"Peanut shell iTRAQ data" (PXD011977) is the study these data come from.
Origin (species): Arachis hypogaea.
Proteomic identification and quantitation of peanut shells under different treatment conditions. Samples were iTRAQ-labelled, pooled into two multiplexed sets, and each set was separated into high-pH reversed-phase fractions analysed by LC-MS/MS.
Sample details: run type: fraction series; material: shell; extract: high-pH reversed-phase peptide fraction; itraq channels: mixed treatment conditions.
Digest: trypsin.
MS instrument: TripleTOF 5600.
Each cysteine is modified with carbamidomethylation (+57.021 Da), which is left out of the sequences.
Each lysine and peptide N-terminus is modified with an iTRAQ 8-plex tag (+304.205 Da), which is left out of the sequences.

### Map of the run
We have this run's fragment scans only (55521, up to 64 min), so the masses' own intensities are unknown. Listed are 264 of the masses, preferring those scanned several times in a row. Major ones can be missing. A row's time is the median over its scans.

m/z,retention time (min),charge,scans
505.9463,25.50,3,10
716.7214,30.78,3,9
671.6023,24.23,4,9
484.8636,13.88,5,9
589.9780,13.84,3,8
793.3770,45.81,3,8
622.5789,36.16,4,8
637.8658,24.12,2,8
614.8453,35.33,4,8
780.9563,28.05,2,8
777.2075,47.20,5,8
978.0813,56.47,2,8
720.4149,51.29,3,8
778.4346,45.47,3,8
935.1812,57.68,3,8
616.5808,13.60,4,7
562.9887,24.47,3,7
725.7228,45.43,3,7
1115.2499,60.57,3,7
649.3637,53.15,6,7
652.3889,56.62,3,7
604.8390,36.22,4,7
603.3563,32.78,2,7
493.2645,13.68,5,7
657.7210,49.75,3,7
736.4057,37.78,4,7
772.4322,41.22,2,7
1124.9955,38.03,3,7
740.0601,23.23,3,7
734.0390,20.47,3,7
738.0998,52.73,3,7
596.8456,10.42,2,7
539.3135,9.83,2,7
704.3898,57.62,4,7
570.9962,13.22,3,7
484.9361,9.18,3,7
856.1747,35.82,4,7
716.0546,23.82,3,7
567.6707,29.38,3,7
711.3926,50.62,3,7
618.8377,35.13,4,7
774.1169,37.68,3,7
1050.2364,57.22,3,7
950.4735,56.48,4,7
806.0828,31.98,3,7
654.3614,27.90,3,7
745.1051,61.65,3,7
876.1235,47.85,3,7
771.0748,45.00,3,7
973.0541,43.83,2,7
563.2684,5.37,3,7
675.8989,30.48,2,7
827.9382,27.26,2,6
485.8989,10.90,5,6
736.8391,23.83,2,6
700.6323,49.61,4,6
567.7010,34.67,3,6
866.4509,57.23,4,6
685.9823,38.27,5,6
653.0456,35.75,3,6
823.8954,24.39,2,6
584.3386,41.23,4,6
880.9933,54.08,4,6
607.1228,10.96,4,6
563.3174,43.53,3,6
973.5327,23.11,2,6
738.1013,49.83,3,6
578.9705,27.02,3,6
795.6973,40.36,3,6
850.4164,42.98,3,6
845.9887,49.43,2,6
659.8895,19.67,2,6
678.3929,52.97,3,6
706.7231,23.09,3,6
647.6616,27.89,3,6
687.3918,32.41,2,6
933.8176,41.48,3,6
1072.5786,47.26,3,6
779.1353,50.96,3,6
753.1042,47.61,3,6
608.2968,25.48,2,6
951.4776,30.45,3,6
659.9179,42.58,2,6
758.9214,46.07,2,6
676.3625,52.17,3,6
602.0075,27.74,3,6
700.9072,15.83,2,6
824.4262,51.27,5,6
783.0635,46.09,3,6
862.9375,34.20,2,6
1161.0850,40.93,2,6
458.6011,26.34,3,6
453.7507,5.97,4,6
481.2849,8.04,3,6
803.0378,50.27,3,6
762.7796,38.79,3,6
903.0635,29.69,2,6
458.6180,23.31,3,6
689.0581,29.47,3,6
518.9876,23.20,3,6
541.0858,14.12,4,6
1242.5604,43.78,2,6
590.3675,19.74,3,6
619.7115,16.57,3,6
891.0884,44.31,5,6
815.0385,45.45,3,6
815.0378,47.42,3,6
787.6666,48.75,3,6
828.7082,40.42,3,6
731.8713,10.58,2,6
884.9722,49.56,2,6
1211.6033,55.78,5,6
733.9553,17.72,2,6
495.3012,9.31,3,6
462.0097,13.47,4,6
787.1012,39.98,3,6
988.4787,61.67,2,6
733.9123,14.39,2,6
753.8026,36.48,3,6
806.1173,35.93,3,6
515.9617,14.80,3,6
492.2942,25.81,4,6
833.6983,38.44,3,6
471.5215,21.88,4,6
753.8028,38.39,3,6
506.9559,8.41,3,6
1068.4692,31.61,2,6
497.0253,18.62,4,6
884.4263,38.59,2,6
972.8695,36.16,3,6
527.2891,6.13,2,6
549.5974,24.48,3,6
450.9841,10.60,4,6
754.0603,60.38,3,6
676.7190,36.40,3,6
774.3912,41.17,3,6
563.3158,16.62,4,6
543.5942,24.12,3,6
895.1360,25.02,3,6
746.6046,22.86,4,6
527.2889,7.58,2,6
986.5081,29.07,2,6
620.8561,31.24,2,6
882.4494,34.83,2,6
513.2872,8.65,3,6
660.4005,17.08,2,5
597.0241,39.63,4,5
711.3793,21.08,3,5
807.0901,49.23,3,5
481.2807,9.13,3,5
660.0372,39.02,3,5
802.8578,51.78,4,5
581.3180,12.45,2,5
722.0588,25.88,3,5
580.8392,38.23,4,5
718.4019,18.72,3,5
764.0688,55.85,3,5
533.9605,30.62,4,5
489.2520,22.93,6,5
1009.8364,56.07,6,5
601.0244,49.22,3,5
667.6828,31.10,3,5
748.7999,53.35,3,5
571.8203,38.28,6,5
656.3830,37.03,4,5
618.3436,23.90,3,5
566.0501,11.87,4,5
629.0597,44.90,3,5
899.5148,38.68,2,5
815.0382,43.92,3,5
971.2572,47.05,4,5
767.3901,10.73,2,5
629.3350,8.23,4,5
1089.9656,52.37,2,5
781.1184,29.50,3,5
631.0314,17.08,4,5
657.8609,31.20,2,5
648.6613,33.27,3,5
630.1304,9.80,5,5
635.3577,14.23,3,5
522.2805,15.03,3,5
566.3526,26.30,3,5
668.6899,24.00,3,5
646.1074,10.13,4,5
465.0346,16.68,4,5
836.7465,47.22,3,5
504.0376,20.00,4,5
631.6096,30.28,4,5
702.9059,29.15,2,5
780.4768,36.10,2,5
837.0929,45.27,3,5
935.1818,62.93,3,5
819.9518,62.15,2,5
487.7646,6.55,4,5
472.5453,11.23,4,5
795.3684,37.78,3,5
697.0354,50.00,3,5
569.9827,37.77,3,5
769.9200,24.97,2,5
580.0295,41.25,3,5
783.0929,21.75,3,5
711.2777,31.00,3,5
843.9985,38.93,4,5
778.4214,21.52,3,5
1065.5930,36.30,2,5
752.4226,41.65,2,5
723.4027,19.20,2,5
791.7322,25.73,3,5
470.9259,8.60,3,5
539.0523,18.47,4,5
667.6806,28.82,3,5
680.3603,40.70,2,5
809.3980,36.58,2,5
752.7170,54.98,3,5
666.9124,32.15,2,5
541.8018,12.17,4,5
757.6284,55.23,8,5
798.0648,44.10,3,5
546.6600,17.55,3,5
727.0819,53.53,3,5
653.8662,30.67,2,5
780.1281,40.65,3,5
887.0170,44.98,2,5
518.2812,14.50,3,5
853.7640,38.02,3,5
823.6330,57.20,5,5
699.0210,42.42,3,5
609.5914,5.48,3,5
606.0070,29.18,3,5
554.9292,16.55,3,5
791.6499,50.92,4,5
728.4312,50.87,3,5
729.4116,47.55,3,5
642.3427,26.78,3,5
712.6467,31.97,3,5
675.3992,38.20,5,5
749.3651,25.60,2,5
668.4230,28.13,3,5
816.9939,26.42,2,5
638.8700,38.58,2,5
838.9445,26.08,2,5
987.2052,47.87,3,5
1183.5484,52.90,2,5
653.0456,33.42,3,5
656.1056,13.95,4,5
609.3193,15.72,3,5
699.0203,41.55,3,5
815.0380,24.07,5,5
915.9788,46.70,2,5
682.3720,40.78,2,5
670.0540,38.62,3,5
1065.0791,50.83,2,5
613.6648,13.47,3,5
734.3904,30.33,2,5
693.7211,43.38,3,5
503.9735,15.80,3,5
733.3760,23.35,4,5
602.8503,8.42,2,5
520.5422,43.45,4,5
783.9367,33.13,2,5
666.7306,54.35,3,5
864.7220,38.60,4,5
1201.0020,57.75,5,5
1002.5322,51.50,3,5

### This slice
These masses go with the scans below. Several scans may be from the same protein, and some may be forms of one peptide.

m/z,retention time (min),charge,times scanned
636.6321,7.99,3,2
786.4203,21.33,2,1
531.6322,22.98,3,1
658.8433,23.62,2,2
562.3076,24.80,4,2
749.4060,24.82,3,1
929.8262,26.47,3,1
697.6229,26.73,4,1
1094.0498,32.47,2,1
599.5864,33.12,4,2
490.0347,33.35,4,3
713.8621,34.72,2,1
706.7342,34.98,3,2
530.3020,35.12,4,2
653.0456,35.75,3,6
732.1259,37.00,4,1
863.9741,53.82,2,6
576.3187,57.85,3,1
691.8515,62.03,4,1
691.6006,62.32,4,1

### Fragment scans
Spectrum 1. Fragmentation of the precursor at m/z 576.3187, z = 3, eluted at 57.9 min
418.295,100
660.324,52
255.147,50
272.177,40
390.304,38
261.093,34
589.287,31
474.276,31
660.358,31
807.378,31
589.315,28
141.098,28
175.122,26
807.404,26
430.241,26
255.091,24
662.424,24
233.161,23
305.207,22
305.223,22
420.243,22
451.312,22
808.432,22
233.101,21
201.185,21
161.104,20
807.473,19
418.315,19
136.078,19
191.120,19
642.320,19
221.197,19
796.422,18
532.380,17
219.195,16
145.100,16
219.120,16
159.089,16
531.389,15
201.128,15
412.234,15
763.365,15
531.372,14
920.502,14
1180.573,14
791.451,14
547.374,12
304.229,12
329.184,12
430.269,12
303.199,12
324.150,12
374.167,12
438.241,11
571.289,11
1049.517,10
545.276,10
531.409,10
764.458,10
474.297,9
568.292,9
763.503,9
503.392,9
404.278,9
Peptide: IIM[+15.9949]ELFADTTPR
Confidence: firm, 99%
From: Peptidyl-prolyl cis-trans isomerase (Ahy_B09g098848, A0A444XS96)
Annotated peaks:
| m/z | ion |
|---|---|
| 418.295 | b1 |
| 660.324 | y6 |
| 255.147 | y2-17 |
| 272.177 | y2 |
| 390.304 | a1 |
| 589.287 | y5 |
| 474.276 | y4 |
| 175.122 | y1 |
| 807.404 | y7 |
| 807.473 | b4 |
| 642.320 | y6-18 |
| 531.389 | b2 |
| 920.502 | y8 |
| 571.289 | y5-18 |
| 1049.517 | y9 |
| 503.392 | a2 |

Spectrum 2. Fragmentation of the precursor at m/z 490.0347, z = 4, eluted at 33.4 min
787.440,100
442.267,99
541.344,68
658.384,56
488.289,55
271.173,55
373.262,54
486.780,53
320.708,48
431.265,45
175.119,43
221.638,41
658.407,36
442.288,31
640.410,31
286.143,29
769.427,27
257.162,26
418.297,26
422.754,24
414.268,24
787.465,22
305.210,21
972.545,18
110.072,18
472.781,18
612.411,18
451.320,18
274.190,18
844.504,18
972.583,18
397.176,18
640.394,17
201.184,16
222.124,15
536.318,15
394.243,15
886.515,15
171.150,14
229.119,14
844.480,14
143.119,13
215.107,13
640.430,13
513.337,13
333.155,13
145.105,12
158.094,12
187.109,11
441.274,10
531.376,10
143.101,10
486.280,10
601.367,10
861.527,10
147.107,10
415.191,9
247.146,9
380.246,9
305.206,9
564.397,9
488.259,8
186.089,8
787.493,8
Peptide: HVVFGQVVEGLDVVR
Confidence: firm, 99%
From: Peptidyl-prolyl cis-trans isomerase (Ahy_B09g098848, A0A444XS96)
Annotated peaks:
| m/z | ion |
|---|---|
| 787.440 | y7 |
| 442.267 | b1 |
| 541.344 | b2 |
| 658.384 | y6 |
| 488.289 | y4 |
| 271.173 | b2(2+) |
| 373.262 | y3 |
| 486.780 | b6(2+) |
| 320.708 | b3(2+) |
| 175.119 | y1 |
| 221.638 | b1(2+) |
| 640.410 | b3 |
| 286.143 | int VEG |
| 769.427 | y7-18 |
| 257.162 | y2-17 |
| 422.754 | b5(2+) |
| 787.465 | b4 |
| 972.545 | b6 |
| 110.072 | imm. H |
| 612.411 | a3 |
| 274.190 | y2 |
| 844.504 | b5 |
| 536.318 | b7(2+) |
| 394.243 | b4(2+) |
| 886.515 | y8 |
| 229.119 | int VE |
| 513.337 | a2 |
| 333.155 | int FGQ |
| 158.094 | y1-17 |
| 601.367 | y5 |
| 247.146 | int VF |
| 186.089 | int GQ |

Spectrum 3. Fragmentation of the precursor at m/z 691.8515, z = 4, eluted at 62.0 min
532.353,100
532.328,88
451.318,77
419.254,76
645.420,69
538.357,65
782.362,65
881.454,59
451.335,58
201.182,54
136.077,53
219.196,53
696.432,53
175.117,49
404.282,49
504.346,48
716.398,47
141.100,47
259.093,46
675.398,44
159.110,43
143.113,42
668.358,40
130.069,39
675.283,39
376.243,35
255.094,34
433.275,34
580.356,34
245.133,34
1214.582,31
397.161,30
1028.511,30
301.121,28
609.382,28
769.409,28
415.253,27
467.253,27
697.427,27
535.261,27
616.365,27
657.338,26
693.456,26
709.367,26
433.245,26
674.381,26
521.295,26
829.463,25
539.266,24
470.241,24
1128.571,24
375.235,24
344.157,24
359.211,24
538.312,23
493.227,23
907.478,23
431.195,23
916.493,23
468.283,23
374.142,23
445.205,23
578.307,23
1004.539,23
Peptide: AGVPM[+15.9949]EVMGLMLGEFVDEYTVR picked at isotope +1
Confidence: fair, 65%
From: MPN domain-containing protein (Ahy_A10g051264, A0A445BC64), if the peptide is right
Annotated peaks:
| m/z | ion |
|---|---|
| 782.362 | y6 |
| 136.077 | imm. Y |
| 175.117 | y1 |
| 504.346 | a3 |
| 376.243 | b1 |
| 433.275 | b2 |
| 1214.582 | y10 |
| 1028.511 | y8 |
| 415.253 | b2-18 |
| 375.235 | y3 |
| 1004.539 | b7 |

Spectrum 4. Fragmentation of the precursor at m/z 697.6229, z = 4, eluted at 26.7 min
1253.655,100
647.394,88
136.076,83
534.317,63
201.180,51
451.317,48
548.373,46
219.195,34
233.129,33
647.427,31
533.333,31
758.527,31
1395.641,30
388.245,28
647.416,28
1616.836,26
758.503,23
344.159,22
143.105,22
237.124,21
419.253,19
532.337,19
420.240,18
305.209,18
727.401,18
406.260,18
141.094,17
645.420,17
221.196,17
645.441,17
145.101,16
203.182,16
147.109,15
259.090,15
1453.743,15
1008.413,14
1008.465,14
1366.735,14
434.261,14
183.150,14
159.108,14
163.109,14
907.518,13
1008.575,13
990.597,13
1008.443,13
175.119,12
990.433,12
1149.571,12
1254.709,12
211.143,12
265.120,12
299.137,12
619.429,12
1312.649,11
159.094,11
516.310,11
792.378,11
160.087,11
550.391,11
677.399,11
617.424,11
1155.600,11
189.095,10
Peptide: TQLPYTYYSLPYCRPEK
Confidence: firm, 99%
From: Transmembrane 9 superfamily member (Ahy_B10g104621, A0A444X5Y2)
Annotated peaks:
| m/z | ion |
|---|---|
| 1253.655 | y7 |
| 647.394 | b3 |
| 136.076 | imm. Y |
| 534.317 | b2 |
| 451.317 | y1 |
| 1616.836 | y10 |
| 305.209 | tag ion |
| 727.401 | y9(2+) |
| 406.260 | b1 |
| 1366.735 | y8 |
| 907.518 | b5 |
| 1008.575 | b6 |
| 516.310 | b2-18 |

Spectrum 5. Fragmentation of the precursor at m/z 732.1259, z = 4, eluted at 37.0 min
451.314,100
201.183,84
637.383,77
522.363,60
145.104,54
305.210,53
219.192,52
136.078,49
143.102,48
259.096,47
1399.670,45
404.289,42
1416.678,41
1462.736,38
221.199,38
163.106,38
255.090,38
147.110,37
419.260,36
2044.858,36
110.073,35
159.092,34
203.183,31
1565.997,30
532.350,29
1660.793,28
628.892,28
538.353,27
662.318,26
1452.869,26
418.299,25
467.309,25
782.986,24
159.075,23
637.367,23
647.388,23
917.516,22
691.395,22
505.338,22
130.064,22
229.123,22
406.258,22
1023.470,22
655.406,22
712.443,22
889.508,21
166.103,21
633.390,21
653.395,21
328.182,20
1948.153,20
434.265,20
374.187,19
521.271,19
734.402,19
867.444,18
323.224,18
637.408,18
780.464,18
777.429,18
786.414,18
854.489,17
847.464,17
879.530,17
Peptide: VNQM[+15.9949]IEDHEPFEGESLLDAK
Confidence: good, 85%
From: Elongation factor 1-gamma (Ahy_A02g008663, A0A445EF60)
Annotated peaks:
| m/z | ion |
|---|---|
| 451.314 | y1 |
| 637.383 | y3 |
| 522.363 | y2 |
| 1399.670 | b9-17 |
| 404.289 | b1 |
| 1416.678 | b9 |
| 110.073 | imm. H |
| 1660.793 | b11 |
| 505.338 | y2-17 |
| 1023.470 | b15-17(2+) |

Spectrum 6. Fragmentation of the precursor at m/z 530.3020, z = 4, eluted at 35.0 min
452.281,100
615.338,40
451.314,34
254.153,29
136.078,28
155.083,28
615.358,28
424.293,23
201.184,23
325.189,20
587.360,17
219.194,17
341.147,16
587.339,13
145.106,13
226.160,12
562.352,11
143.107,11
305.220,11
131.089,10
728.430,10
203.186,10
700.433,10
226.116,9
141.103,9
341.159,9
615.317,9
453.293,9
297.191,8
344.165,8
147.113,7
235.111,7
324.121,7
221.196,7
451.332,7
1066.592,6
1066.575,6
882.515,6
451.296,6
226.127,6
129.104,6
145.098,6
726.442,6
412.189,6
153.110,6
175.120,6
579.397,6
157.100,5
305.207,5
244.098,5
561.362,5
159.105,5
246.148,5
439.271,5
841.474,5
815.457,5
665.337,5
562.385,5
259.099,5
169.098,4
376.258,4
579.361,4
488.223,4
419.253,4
Peptide: FYLPGVAPQDFQK
Confidence: firm, 99%
From: Transmembrane 9 superfamily member (Ahy_B10g104621, A0A444X5Y2)
Annotated peaks:
| m/z | ion |
|---|---|
| 452.281 | b1 |
| 615.338 | b2 |
| 451.314 | y1 |
| 136.078 | imm. Y |
| 424.293 | a1 |
| 341.147 | int PQD |
| 587.339 | a2 |
| 226.160 | y1(2+) |
| 562.352 | y2-17 |
| 728.430 | b3 |
| 700.433 | a3 |
| 226.116 | int PQ |
| 141.103 | int AP-28 |
| 1066.575 | y6 |
| 882.515 | b5 |
| 726.442 | y3 |
| 561.362 | y2-18 |
| 841.474 | y4 |
| 169.098 | int AP |

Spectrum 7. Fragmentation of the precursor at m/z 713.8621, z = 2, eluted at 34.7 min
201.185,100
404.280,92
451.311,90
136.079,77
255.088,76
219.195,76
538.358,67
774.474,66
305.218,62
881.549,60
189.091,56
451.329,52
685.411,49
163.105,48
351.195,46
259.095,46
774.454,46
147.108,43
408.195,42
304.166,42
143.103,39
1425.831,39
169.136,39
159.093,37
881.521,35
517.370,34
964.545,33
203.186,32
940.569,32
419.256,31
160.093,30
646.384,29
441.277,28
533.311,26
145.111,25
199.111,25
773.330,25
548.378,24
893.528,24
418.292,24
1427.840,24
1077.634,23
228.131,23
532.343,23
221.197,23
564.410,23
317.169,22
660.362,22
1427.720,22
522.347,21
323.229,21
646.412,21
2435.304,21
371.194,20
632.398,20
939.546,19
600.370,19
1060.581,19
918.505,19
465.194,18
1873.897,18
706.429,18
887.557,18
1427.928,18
Peptide: unassigned

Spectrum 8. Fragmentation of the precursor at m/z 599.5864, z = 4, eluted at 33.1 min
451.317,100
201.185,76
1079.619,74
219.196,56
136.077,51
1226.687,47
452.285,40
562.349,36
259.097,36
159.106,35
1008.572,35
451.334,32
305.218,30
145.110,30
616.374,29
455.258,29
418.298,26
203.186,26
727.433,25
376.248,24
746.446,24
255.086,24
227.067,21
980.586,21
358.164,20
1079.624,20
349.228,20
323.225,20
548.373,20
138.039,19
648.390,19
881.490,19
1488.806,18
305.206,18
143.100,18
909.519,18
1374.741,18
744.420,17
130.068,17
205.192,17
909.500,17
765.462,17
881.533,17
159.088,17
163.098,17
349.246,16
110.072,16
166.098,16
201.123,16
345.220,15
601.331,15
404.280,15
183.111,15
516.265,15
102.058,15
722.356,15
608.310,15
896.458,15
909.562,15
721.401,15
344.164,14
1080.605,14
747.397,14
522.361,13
Peptide: RGEVYVAFFNLSEQK
Confidence: fair, 75%
From: Alpha-galactosidase (Ahy_A03g010637, A0A445DN10), if the peptide is right
Annotated peaks:
| m/z | ion |
|---|---|
| 451.317 | y1 |
| 1079.619 | b7 |
| 136.077 | imm. Y |
| 1226.687 | b8 |
| 562.349 | y2-17 |
| 1008.572 | b6 |
| 455.258 | b5(2+) |
| 746.446 | b4 |
| 980.586 | a6 |
| 909.519 | b5 |

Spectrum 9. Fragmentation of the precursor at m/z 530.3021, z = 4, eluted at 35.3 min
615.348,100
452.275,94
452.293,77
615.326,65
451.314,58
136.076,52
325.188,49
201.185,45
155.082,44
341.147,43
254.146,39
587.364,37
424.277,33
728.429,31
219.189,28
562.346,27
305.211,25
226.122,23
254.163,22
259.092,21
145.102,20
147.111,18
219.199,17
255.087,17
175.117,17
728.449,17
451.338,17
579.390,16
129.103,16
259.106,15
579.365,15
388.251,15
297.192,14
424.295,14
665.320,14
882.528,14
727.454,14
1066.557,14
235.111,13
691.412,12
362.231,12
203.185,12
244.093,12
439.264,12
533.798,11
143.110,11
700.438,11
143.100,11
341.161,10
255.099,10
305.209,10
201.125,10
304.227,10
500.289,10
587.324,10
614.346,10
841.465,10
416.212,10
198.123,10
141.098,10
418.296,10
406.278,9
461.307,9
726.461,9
Same precursor as scan 6 and at about the same time. Recurring here: scan 6's b1, b2, b3, y1 and y4.
Peptide: FYLPGVAPQDFQK
Confidence: firm, 99%
From: Transmembrane 9 superfamily member (Ahy_B10g104621, A0A444X5Y2)
Annotated peaks:
| m/z | ion |
|---|---|
| 615.348 | b2 |
| 452.275 | b1 |
| 451.314 | y1 |
| 136.076 | imm. Y |
| 325.188 | int PGVA |
| 341.147 | int PQD |
| 728.429 | b3 |
| 562.346 | y2-17 |
| 305.211 | tag ion |
| 424.295 | a1 |
| 533.798 | y6(2+) |
| 700.438 | a3 |
| 841.465 | y4 |

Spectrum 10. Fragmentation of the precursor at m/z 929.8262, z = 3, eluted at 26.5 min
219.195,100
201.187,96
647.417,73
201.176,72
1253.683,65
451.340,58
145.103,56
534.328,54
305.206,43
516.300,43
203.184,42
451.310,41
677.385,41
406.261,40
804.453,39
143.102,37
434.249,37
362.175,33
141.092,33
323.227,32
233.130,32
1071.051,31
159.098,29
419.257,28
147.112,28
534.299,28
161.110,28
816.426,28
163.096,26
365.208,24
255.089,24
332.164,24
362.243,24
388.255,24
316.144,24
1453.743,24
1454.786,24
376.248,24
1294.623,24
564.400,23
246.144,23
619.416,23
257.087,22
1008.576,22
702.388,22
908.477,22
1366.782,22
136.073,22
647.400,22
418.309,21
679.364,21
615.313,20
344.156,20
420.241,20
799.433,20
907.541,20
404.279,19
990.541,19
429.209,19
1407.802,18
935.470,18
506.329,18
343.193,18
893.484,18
The same neutral mass as scan 4, at another charge and at about the same time. Shared peaks include scan 4's b1, b2, b3, b6 and y1.
Peptide: TQLPYTYYSLPYCRPEK
Confidence: good, 90%
From: Transmembrane 9 superfamily member (Ahy_B10g104621, A0A444X5Y2)
Annotated peaks:
| m/z | ion |
|---|---|
| 1253.683 | y7 |
| 534.328 | b2 |
| 516.300 | b2-18 |
| 451.310 | y1 |
| 406.261 | b1 |
| 1071.051 | y14(2+) |
| 619.416 | a3 |
| 1008.576 | b6 |
| 1366.782 | y8 |
| 136.073 | imm. Y |
| 647.400 | b3 |
| 907.541 | b5 |
| 990.541 | b6-18 |
| 506.329 | a2 |

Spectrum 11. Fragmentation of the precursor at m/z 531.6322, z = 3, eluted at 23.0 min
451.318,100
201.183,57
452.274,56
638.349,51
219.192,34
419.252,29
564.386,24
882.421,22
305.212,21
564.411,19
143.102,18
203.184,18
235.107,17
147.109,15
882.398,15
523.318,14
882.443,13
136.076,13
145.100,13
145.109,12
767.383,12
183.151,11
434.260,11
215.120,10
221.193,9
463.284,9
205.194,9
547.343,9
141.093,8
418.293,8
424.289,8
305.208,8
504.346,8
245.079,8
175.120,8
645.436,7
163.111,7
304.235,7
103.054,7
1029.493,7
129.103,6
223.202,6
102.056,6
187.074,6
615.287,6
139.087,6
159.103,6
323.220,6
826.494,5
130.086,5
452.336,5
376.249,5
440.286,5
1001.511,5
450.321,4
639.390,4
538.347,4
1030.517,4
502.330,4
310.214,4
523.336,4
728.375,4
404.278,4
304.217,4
Peptide: FADEN[+0.9840]FIK
Confidence: firm, 99%
From: Peptidyl-prolyl cis-trans isomerase (Ahy_B09g098848, A0A444XS96)
Annotated peaks:
| m/z | ion |
|---|---|
| 451.318 | y1 |
| 452.274 | b1 |
| 638.349 | b3 |
| 882.421 | b5 |
| 305.212 | tag ion |
| 564.411 | y2 |
| 523.318 | b2 |
| 767.383 | b4 |
| 424.289 | a1 |
| 1029.493 | b6 |
| 102.056 | imm. E |
| 826.494 | y4 |

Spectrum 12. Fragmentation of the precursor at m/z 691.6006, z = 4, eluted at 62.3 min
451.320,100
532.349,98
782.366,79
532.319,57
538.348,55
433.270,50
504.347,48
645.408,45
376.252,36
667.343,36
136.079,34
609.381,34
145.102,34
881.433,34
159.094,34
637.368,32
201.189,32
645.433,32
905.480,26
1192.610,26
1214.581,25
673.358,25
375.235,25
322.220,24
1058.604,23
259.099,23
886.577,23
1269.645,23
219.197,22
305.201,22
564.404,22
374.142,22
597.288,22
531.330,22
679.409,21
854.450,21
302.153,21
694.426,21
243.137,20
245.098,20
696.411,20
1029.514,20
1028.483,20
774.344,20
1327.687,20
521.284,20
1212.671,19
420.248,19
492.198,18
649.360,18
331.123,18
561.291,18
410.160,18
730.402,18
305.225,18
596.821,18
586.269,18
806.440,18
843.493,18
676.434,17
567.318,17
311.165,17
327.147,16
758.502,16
Peptide: AGVPM[+15.9949]EVMGLMLGEFVDEYTVR
Confidence: good, 85%
From: MPN domain-containing protein (Ahy_A10g051264, A0A445BC64)
Annotated peaks:
| m/z | ion |
|---|---|
| 532.349 | b3 |
| 782.366 | y6 |
| 433.270 | b2 |
| 504.347 | a3 |
| 376.252 | b1 |
| 667.343 | y5 |
| 881.433 | y7 |
| 905.480 | b6 |
| 1192.610 | b9 |
| 1214.581 | y10 |
| 375.235 | y3 |
| 374.142 | int PM[+15.9949]E |
| 302.153 | int MGL |
| 521.284 | y4-17 |

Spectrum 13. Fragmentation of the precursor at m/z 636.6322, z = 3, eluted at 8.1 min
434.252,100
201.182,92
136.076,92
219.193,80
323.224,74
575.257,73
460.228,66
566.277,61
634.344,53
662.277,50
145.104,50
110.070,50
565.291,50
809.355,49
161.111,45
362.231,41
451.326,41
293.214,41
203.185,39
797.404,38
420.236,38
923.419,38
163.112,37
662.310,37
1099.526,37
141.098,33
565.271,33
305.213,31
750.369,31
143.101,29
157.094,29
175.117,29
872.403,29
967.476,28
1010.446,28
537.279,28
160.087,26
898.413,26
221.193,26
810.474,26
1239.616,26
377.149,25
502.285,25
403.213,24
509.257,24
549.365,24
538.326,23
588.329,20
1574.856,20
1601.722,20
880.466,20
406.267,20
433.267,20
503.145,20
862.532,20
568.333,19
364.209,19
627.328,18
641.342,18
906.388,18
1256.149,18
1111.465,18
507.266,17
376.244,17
Peptide: GASGGYTSNFSDGGGGGR
Confidence: firm, 99%
From: GBF-interacting protein 1 N-terminal domain-containing protein (Ahy_B07g088844, A0A444YFM5)
Annotated peaks:
| m/z | ion |
|---|---|
| 136.076 | imm. Y |
| 575.257 | y7 |
| 460.228 | y6 |
| 634.344 | b5 |
| 662.277 | y8 |
| 809.355 | y9 |
| 362.231 | b1 |
| 797.404 | b6 |
| 1099.526 | b9 |
| 305.213 | tag ion |
| 175.117 | y1 |
| 967.476 | b8-18 |
| 1010.446 | y11 |
| 502.285 | b3-18 |
| 1601.722 | b15-18 |
| 433.267 | b2 |
| 906.388 | y10-17 |
| 1111.465 | y12 |

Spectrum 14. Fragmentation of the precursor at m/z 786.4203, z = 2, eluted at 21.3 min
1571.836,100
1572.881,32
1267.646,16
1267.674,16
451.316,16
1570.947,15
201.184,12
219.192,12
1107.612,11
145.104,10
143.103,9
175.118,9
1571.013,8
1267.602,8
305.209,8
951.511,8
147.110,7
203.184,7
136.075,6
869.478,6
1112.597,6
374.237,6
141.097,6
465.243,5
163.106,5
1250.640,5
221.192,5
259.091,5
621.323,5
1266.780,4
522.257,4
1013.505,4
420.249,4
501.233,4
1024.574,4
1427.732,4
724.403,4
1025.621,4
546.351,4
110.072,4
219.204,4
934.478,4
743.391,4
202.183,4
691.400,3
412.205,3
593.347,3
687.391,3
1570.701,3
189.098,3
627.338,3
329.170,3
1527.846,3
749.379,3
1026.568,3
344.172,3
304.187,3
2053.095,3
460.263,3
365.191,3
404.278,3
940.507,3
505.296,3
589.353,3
Peptide: CGVYTQVVWR
Confidence: good, 90%
From: SCP domain-containing protein (Ahy_Scaffold1g106852, A0A444WSQ4)
Annotated peaks:
| m/z | ion |
|---|---|
| 1107.612 | y9 |
| 175.118 | y1 |
| 305.209 | tag ion |
| 951.511 | y7 |
| 136.075 | imm. Y |
| 465.243 | b1 |
| 621.323 | b3 |
| 522.257 | b2 |
| 1013.505 | b6 |
| 934.478 | y7-17 |
| 593.347 | a3 |
| 687.391 | y5 |
| 344.172 | y2-17 |
| 460.263 | y3 |

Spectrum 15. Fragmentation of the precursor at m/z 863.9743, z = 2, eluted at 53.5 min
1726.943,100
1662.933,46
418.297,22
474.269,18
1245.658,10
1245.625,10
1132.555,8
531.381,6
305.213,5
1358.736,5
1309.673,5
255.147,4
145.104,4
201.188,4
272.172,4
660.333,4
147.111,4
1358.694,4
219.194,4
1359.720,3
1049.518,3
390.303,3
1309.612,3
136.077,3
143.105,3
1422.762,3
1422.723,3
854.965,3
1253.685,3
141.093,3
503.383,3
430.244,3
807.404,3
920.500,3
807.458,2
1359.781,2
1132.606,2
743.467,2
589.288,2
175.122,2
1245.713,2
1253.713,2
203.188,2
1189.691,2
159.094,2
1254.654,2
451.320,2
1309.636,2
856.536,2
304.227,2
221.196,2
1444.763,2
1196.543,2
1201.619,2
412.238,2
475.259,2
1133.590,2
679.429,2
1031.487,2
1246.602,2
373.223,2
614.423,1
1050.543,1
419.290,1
Same neutral mass as scan 1, at another charge, but 4 min earlier. The peaks in common include that scan's y1, y2, y4, y5, y6, y7, y8 and y9.
Peptide: IIM[+15.9949]ELFADTTPR
Confidence: firm, 99%
From: Peptidyl-prolyl cis-trans isomerase (Ahy_B09g098848, A0A444XS96)
Annotated peaks:
| m/z | ion |
|---|---|
| 1726.943 | precursor |
| 418.297 | b1 |
| 474.269 | y4 |
| 1245.658 | y11-64 |
| 531.381 | b2 |
| 305.213 | tag ion |
| 255.147 | y2-17 |
| 272.172 | y2 |
| 660.333 | y6 |
| 1049.518 | y9 |
| 390.303 | a1 |
| 854.965 | precursor-18(2+) |
| 1253.685 | b8 |
| 503.383 | a2 |
| 807.404 | y7 |
| 920.500 | y8 |
| 807.458 | b4 |
| 589.288 | y5 |
| 175.122 | y1 |
| 1309.636 | y11 |
| 1196.543 | y10 |
| 373.223 | y3 |
| 614.423 | b3-64 |

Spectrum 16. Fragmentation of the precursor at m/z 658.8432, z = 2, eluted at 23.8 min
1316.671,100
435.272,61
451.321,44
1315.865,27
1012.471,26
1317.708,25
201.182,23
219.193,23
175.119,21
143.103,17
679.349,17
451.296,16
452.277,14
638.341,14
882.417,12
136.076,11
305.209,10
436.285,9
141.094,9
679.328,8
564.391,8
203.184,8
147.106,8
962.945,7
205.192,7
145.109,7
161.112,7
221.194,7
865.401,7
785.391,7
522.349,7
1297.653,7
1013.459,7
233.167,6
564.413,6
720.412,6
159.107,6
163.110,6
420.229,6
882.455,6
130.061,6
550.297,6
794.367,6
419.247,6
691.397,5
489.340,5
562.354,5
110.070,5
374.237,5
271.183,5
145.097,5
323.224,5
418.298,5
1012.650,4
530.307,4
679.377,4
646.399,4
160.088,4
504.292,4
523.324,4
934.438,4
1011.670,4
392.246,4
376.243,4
Peptide: FADEN[+0.9840]FIR
Confidence: firm, 99%
From: a variant or close relative of Peptidyl-prolyl cis-trans isomerase (Ahy_B09g098848, A0A444XS96)
Annotated peaks:
| m/z | ion |
|---|---|
| 1316.671 | precursor |
| 435.272 | y3 |
| 1012.471 | b6-17 |
| 175.119 | y1 |
| 679.349 | y5 |
| 452.277 | b1 |
| 638.341 | b3 |
| 882.417 | b5 |
| 865.401 | y7 |
| 550.297 | y4 |
| 794.367 | y6 |
| 523.324 | b2 |

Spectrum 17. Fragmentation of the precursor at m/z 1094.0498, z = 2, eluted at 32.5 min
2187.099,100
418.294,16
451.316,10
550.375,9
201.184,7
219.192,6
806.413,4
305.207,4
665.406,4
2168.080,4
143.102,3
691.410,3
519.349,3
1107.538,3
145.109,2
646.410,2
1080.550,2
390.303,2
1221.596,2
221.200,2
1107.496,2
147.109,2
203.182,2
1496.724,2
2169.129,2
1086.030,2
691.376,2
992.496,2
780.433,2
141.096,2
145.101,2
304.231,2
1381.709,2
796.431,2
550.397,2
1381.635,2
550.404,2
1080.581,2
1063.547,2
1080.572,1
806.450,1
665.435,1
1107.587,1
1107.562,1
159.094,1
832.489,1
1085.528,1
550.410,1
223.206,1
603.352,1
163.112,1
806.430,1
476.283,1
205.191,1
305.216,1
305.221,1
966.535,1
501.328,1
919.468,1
Peptide: ITGDDWDNWDDVK
Confidence: firm, 99%
From: Alpha-galactosidase (Ahy_A03g010637, A0A445DN10)
Annotated peaks:
| m/z | ion |
|---|---|
| 2187.099 | precursor |
| 418.294 | b1 |
| 451.316 | y1 |
| 806.413 | b5 |
| 665.406 | y3 |
| 519.349 | b2 |
| 1107.538 | b7 |
| 390.303 | a1 |
| 1496.724 | y9 |
| 1086.030 | precursor-17(2+)+i |
| 992.496 | b6 |
| 780.433 | y4 |
| 550.397 | y2 |
| 1063.547 | y6-17 |
| 1080.572 | y6 |
| 159.094 | imm. W |
| 1085.528 | precursor-17(2+) |
| 305.216 | tag ion |
| 966.535 | y5 |
| 501.328 | b2-18 |

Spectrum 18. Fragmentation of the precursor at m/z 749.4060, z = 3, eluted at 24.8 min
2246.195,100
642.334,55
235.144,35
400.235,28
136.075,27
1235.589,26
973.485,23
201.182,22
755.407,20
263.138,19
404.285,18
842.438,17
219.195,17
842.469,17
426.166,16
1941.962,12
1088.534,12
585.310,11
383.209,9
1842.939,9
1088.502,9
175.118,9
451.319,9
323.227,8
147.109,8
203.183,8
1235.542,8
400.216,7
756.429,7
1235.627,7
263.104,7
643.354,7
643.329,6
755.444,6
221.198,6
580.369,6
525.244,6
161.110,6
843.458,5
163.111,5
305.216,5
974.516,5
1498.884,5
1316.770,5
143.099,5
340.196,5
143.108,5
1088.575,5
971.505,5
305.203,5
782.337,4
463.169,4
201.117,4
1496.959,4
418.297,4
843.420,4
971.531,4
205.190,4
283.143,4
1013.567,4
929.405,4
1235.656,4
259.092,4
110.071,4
Peptide: VVSVEYALRDDDEK
Confidence: tentative, 60%
From: RRM domain-containing protein (Ahy_A06g027706, A0A445CPJ0), if the peptide is right
Annotated peaks:
| m/z | ion |
|---|---|
| 136.075 | imm. Y |
| 404.285 | b1 |
| 1842.939 | y13 |
| 451.319 | y1 |
| 580.369 | y2 |

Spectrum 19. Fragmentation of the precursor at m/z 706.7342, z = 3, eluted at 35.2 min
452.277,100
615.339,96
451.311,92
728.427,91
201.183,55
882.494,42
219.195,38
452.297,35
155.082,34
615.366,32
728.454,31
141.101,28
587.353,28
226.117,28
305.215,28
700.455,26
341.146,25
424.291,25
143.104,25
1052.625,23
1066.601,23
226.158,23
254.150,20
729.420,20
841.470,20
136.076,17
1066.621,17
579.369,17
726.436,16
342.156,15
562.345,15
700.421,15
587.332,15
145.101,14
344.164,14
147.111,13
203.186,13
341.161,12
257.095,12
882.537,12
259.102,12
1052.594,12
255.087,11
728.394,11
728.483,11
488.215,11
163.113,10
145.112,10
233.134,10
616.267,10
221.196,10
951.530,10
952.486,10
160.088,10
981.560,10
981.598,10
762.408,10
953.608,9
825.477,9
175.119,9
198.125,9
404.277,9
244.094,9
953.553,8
Same neutral mass as scan 9, in a different charge state and at about the same time. Shared peaks include scan 9's b1, b2, b3, y1 and y4.
Peptide: FYLPGVAPQDFQK
Confidence: firm, 99%
From: Transmembrane 9 superfamily member (Ahy_B10g104621, A0A444X5Y2)
Annotated peaks:
| m/z | ion |
|---|---|
| 452.277 | b1 |
| 615.339 | b2 |
| 451.311 | y1 |
| 728.427 | b3 |
| 882.494 | b5 |
| 587.353 | a2 |
| 226.117 | int PQ |
| 424.291 | a1 |
| 226.158 | y1(2+) |
| 254.150 | int PGV |
| 841.470 | y4 |
| 136.076 | imm. Y |
| 579.369 | y2 |
| 726.436 | y3 |
| 562.345 | y2-17 |
| 700.421 | a3 |
| 1052.594 | b7 |
| 616.267 | int PQDFQ |
| 951.530 | y5-18 |
| 952.486 | y5-17 |
| 981.560 | b6 |
| 825.477 | b4 |

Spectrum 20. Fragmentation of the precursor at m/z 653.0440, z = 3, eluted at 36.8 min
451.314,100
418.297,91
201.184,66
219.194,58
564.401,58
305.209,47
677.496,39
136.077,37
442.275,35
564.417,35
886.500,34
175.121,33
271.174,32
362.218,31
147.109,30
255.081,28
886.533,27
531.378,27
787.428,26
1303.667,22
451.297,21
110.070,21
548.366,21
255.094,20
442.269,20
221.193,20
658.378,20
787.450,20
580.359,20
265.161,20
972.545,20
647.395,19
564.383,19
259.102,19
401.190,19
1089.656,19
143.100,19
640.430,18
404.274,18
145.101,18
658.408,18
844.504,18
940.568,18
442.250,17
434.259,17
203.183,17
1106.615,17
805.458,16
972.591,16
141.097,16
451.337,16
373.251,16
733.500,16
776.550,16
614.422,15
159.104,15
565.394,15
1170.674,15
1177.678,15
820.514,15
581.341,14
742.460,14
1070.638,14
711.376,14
The same neutral mass as scan 2, in a different charge state, but 3 min later. The peaks in common include that scan's b2(2+), b5, b6, y1, y3, y6, y7 and y8.
Peptide: HVVFGQVVEGLDVVR
Confidence: firm, 99%
From: Peptidyl-prolyl cis-trans isomerase (Ahy_B09g098848, A0A444XS96)
Annotated peaks:
| m/z | ion |
|---|---|
| 305.209 | tag ion |
| 886.500 | y8 |
| 175.121 | y1 |
| 271.174 | b2(2+) |
| 787.428 | y7 |
| 110.070 | imm. H |
| 442.269 | b1 |
| 658.378 | y6 |
| 972.545 | b6 |
| 844.504 | b5 |
| 373.251 | y3 |
| 1170.674 | b8 |

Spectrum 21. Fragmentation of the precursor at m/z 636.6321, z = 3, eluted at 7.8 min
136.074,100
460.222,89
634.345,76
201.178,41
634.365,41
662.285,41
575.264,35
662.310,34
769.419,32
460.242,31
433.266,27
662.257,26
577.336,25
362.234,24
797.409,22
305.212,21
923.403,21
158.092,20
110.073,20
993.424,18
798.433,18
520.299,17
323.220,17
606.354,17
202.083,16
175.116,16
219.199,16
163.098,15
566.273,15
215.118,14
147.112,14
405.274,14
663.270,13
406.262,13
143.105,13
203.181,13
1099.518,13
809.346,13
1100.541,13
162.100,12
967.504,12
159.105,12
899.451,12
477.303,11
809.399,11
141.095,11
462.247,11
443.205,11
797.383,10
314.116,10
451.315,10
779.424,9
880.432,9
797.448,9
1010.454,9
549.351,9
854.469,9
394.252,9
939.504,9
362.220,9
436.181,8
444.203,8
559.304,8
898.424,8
Same precursor as scan 13 and at about the same time. Recurring here: scan 13's b5, b6, b9, y1, y6, y7, y8 and y9.
Peptide: GASGGYTSNFSDGGGGGR
Confidence: firm, 99%
From: GBF-interacting protein 1 N-terminal domain-containing protein (Ahy_B07g088844, A0A444YFM5)
Annotated peaks:
| m/z | ion |
|---|---|
| 136.074 | imm. Y |
| 460.222 | y6 |
| 634.345 | b5 |
| 662.285 | y8 |
| 575.264 | y7 |
| 433.266 | b2 |
| 577.336 | b4 |
| 362.234 | b1 |
| 797.409 | b6 |
| 305.212 | tag ion |
| 923.403 | y10 |
| 158.092 | y1-17 |
| 520.299 | b3 |
| 606.354 | a5 |
| 202.083 | int SN |
| 175.116 | y1 |
| 215.118 | y2-17 |
| 405.274 | a2 |
| 1099.518 | b9 |
| 809.346 | y9 |
| 443.205 | y6-17 |
| 880.432 | b7-18 |
| 436.181 | int SNFS |
| 559.304 | b4-18 |

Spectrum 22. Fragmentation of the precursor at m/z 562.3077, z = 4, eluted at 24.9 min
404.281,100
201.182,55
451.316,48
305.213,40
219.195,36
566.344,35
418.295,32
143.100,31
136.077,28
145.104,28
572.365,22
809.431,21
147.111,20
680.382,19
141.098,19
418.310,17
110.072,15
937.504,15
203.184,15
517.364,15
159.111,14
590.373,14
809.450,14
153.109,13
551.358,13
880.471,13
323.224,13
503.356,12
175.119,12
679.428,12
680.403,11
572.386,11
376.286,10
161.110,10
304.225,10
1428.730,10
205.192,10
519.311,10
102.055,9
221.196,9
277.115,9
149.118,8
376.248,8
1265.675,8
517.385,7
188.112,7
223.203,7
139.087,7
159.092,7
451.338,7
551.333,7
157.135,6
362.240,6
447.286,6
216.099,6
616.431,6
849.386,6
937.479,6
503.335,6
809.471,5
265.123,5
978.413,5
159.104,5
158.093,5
Peptide: VVSVEYALRDDDEK
Confidence: good, 85%
From: RRM domain-containing protein (Ahy_A06g027706, A0A445CPJ0)
Annotated peaks:
| m/z | ion |
|---|---|
| 404.281 | b1 |
| 451.316 | y1 |
| 305.213 | tag ion |
| 136.077 | imm. Y |
| 572.365 | b3-18 |
| 590.373 | b3 |
| 503.356 | b2 |
| 376.286 | a1 |
| 1428.730 | y9 |
| 102.055 | imm. E |
| 1265.675 | y8 |

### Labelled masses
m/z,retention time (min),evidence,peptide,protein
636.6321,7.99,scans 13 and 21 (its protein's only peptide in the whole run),GASGGYTSNFSDGGGGGR,GBF-interacting protein 1 N-terminal domain-containing protein (A0A444YFM5) (rests on one peptide)
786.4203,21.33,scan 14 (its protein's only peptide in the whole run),CGVYTQVVWR,SCP domain-containing protein (A0A444WSQ4) (rests on one peptide)
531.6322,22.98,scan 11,FADEN[+0.9840]FIK,Peptidyl-prolyl cis-trans isomerase (A0A444XS96)
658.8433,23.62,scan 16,FADEN[+0.9840]FIR,a variant or close relative of Peptidyl-prolyl cis-trans isomerase (A0A444XS96)
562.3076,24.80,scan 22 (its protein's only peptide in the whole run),VVSVEYALRDDDEK,RRM domain-containing protein (A0A445CPJ0) (rests on one peptide)
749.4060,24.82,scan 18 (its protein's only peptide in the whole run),VVSVEYALRDDDEK (uncertain),"RRM domain-containing protein (A0A445CPJ0), if the peptide is right (rests on one peptide)"
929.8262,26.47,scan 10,TQLPYTYYSLPYCRPEK,Transmembrane 9 superfamily member (A0A444X5Y2)
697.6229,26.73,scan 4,TQLPYTYYSLPYCRPEK,Transmembrane 9 superfamily member (A0A444X5Y2)
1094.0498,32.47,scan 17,ITGDDWDNWDDVK,Alpha-galactosidase (A0A445DN10)
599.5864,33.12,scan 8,RGEVYVAFFNLSEQK (uncertain),"Alpha-galactosidase (A0A445DN10), if the peptide is right"
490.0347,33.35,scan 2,HVVFGQVVEGLDVVR,Peptidyl-prolyl cis-trans isomerase (A0A444XS96)
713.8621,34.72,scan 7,no label,-
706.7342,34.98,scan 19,FYLPGVAPQDFQK,Transmembrane 9 superfamily member (A0A444X5Y2)
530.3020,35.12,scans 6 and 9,FYLPGVAPQDFQK,Transmembrane 9 superfamily member (A0A444X5Y2)
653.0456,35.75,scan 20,HVVFGQVVEGLDVVR,Peptidyl-prolyl cis-trans isomerase (A0A444XS96)
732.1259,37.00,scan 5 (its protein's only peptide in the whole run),VNQM[+15.9949]IEDHEPFEGESLLDAK,Elongation factor 1-gamma (A0A445EF60) (rests on one peptide)
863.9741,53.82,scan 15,IIM[+15.9949]ELFADTTPR,Peptidyl-prolyl cis-trans isomerase (A0A444XS96)
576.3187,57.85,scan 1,IIM[+15.9949]ELFADTTPR,Peptidyl-prolyl cis-trans isomerase (A0A444XS96)
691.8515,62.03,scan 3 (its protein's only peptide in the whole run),AGVPM[+15.9949]EVMGLMLGEFVDEYTVR picked at isotope +1 (uncertain),"MPN domain-containing protein (A0A445BC64), if the peptide is right (rests on one peptide)"
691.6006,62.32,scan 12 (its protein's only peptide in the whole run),AGVPM[+15.9949]EVMGLMLGEFVDEYTVR,MPN domain-containing protein (A0A445BC64) (rests on one peptide)

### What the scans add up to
- Scans 1, 2, 11, 15, 16 and 20: 4 peptides of Peptidyl-prolyl cis-trans isomerase (Ahy_B09g098848, A0A444XS96) or of its close relatives.
- Scans 4, 6, 9, 10 and 19: 2 peptides of Transmembrane 9 superfamily member (Ahy_B10g104621, A0A444X5Y2). These scans cover residues 26-38 and 54-70 of its 639 residues.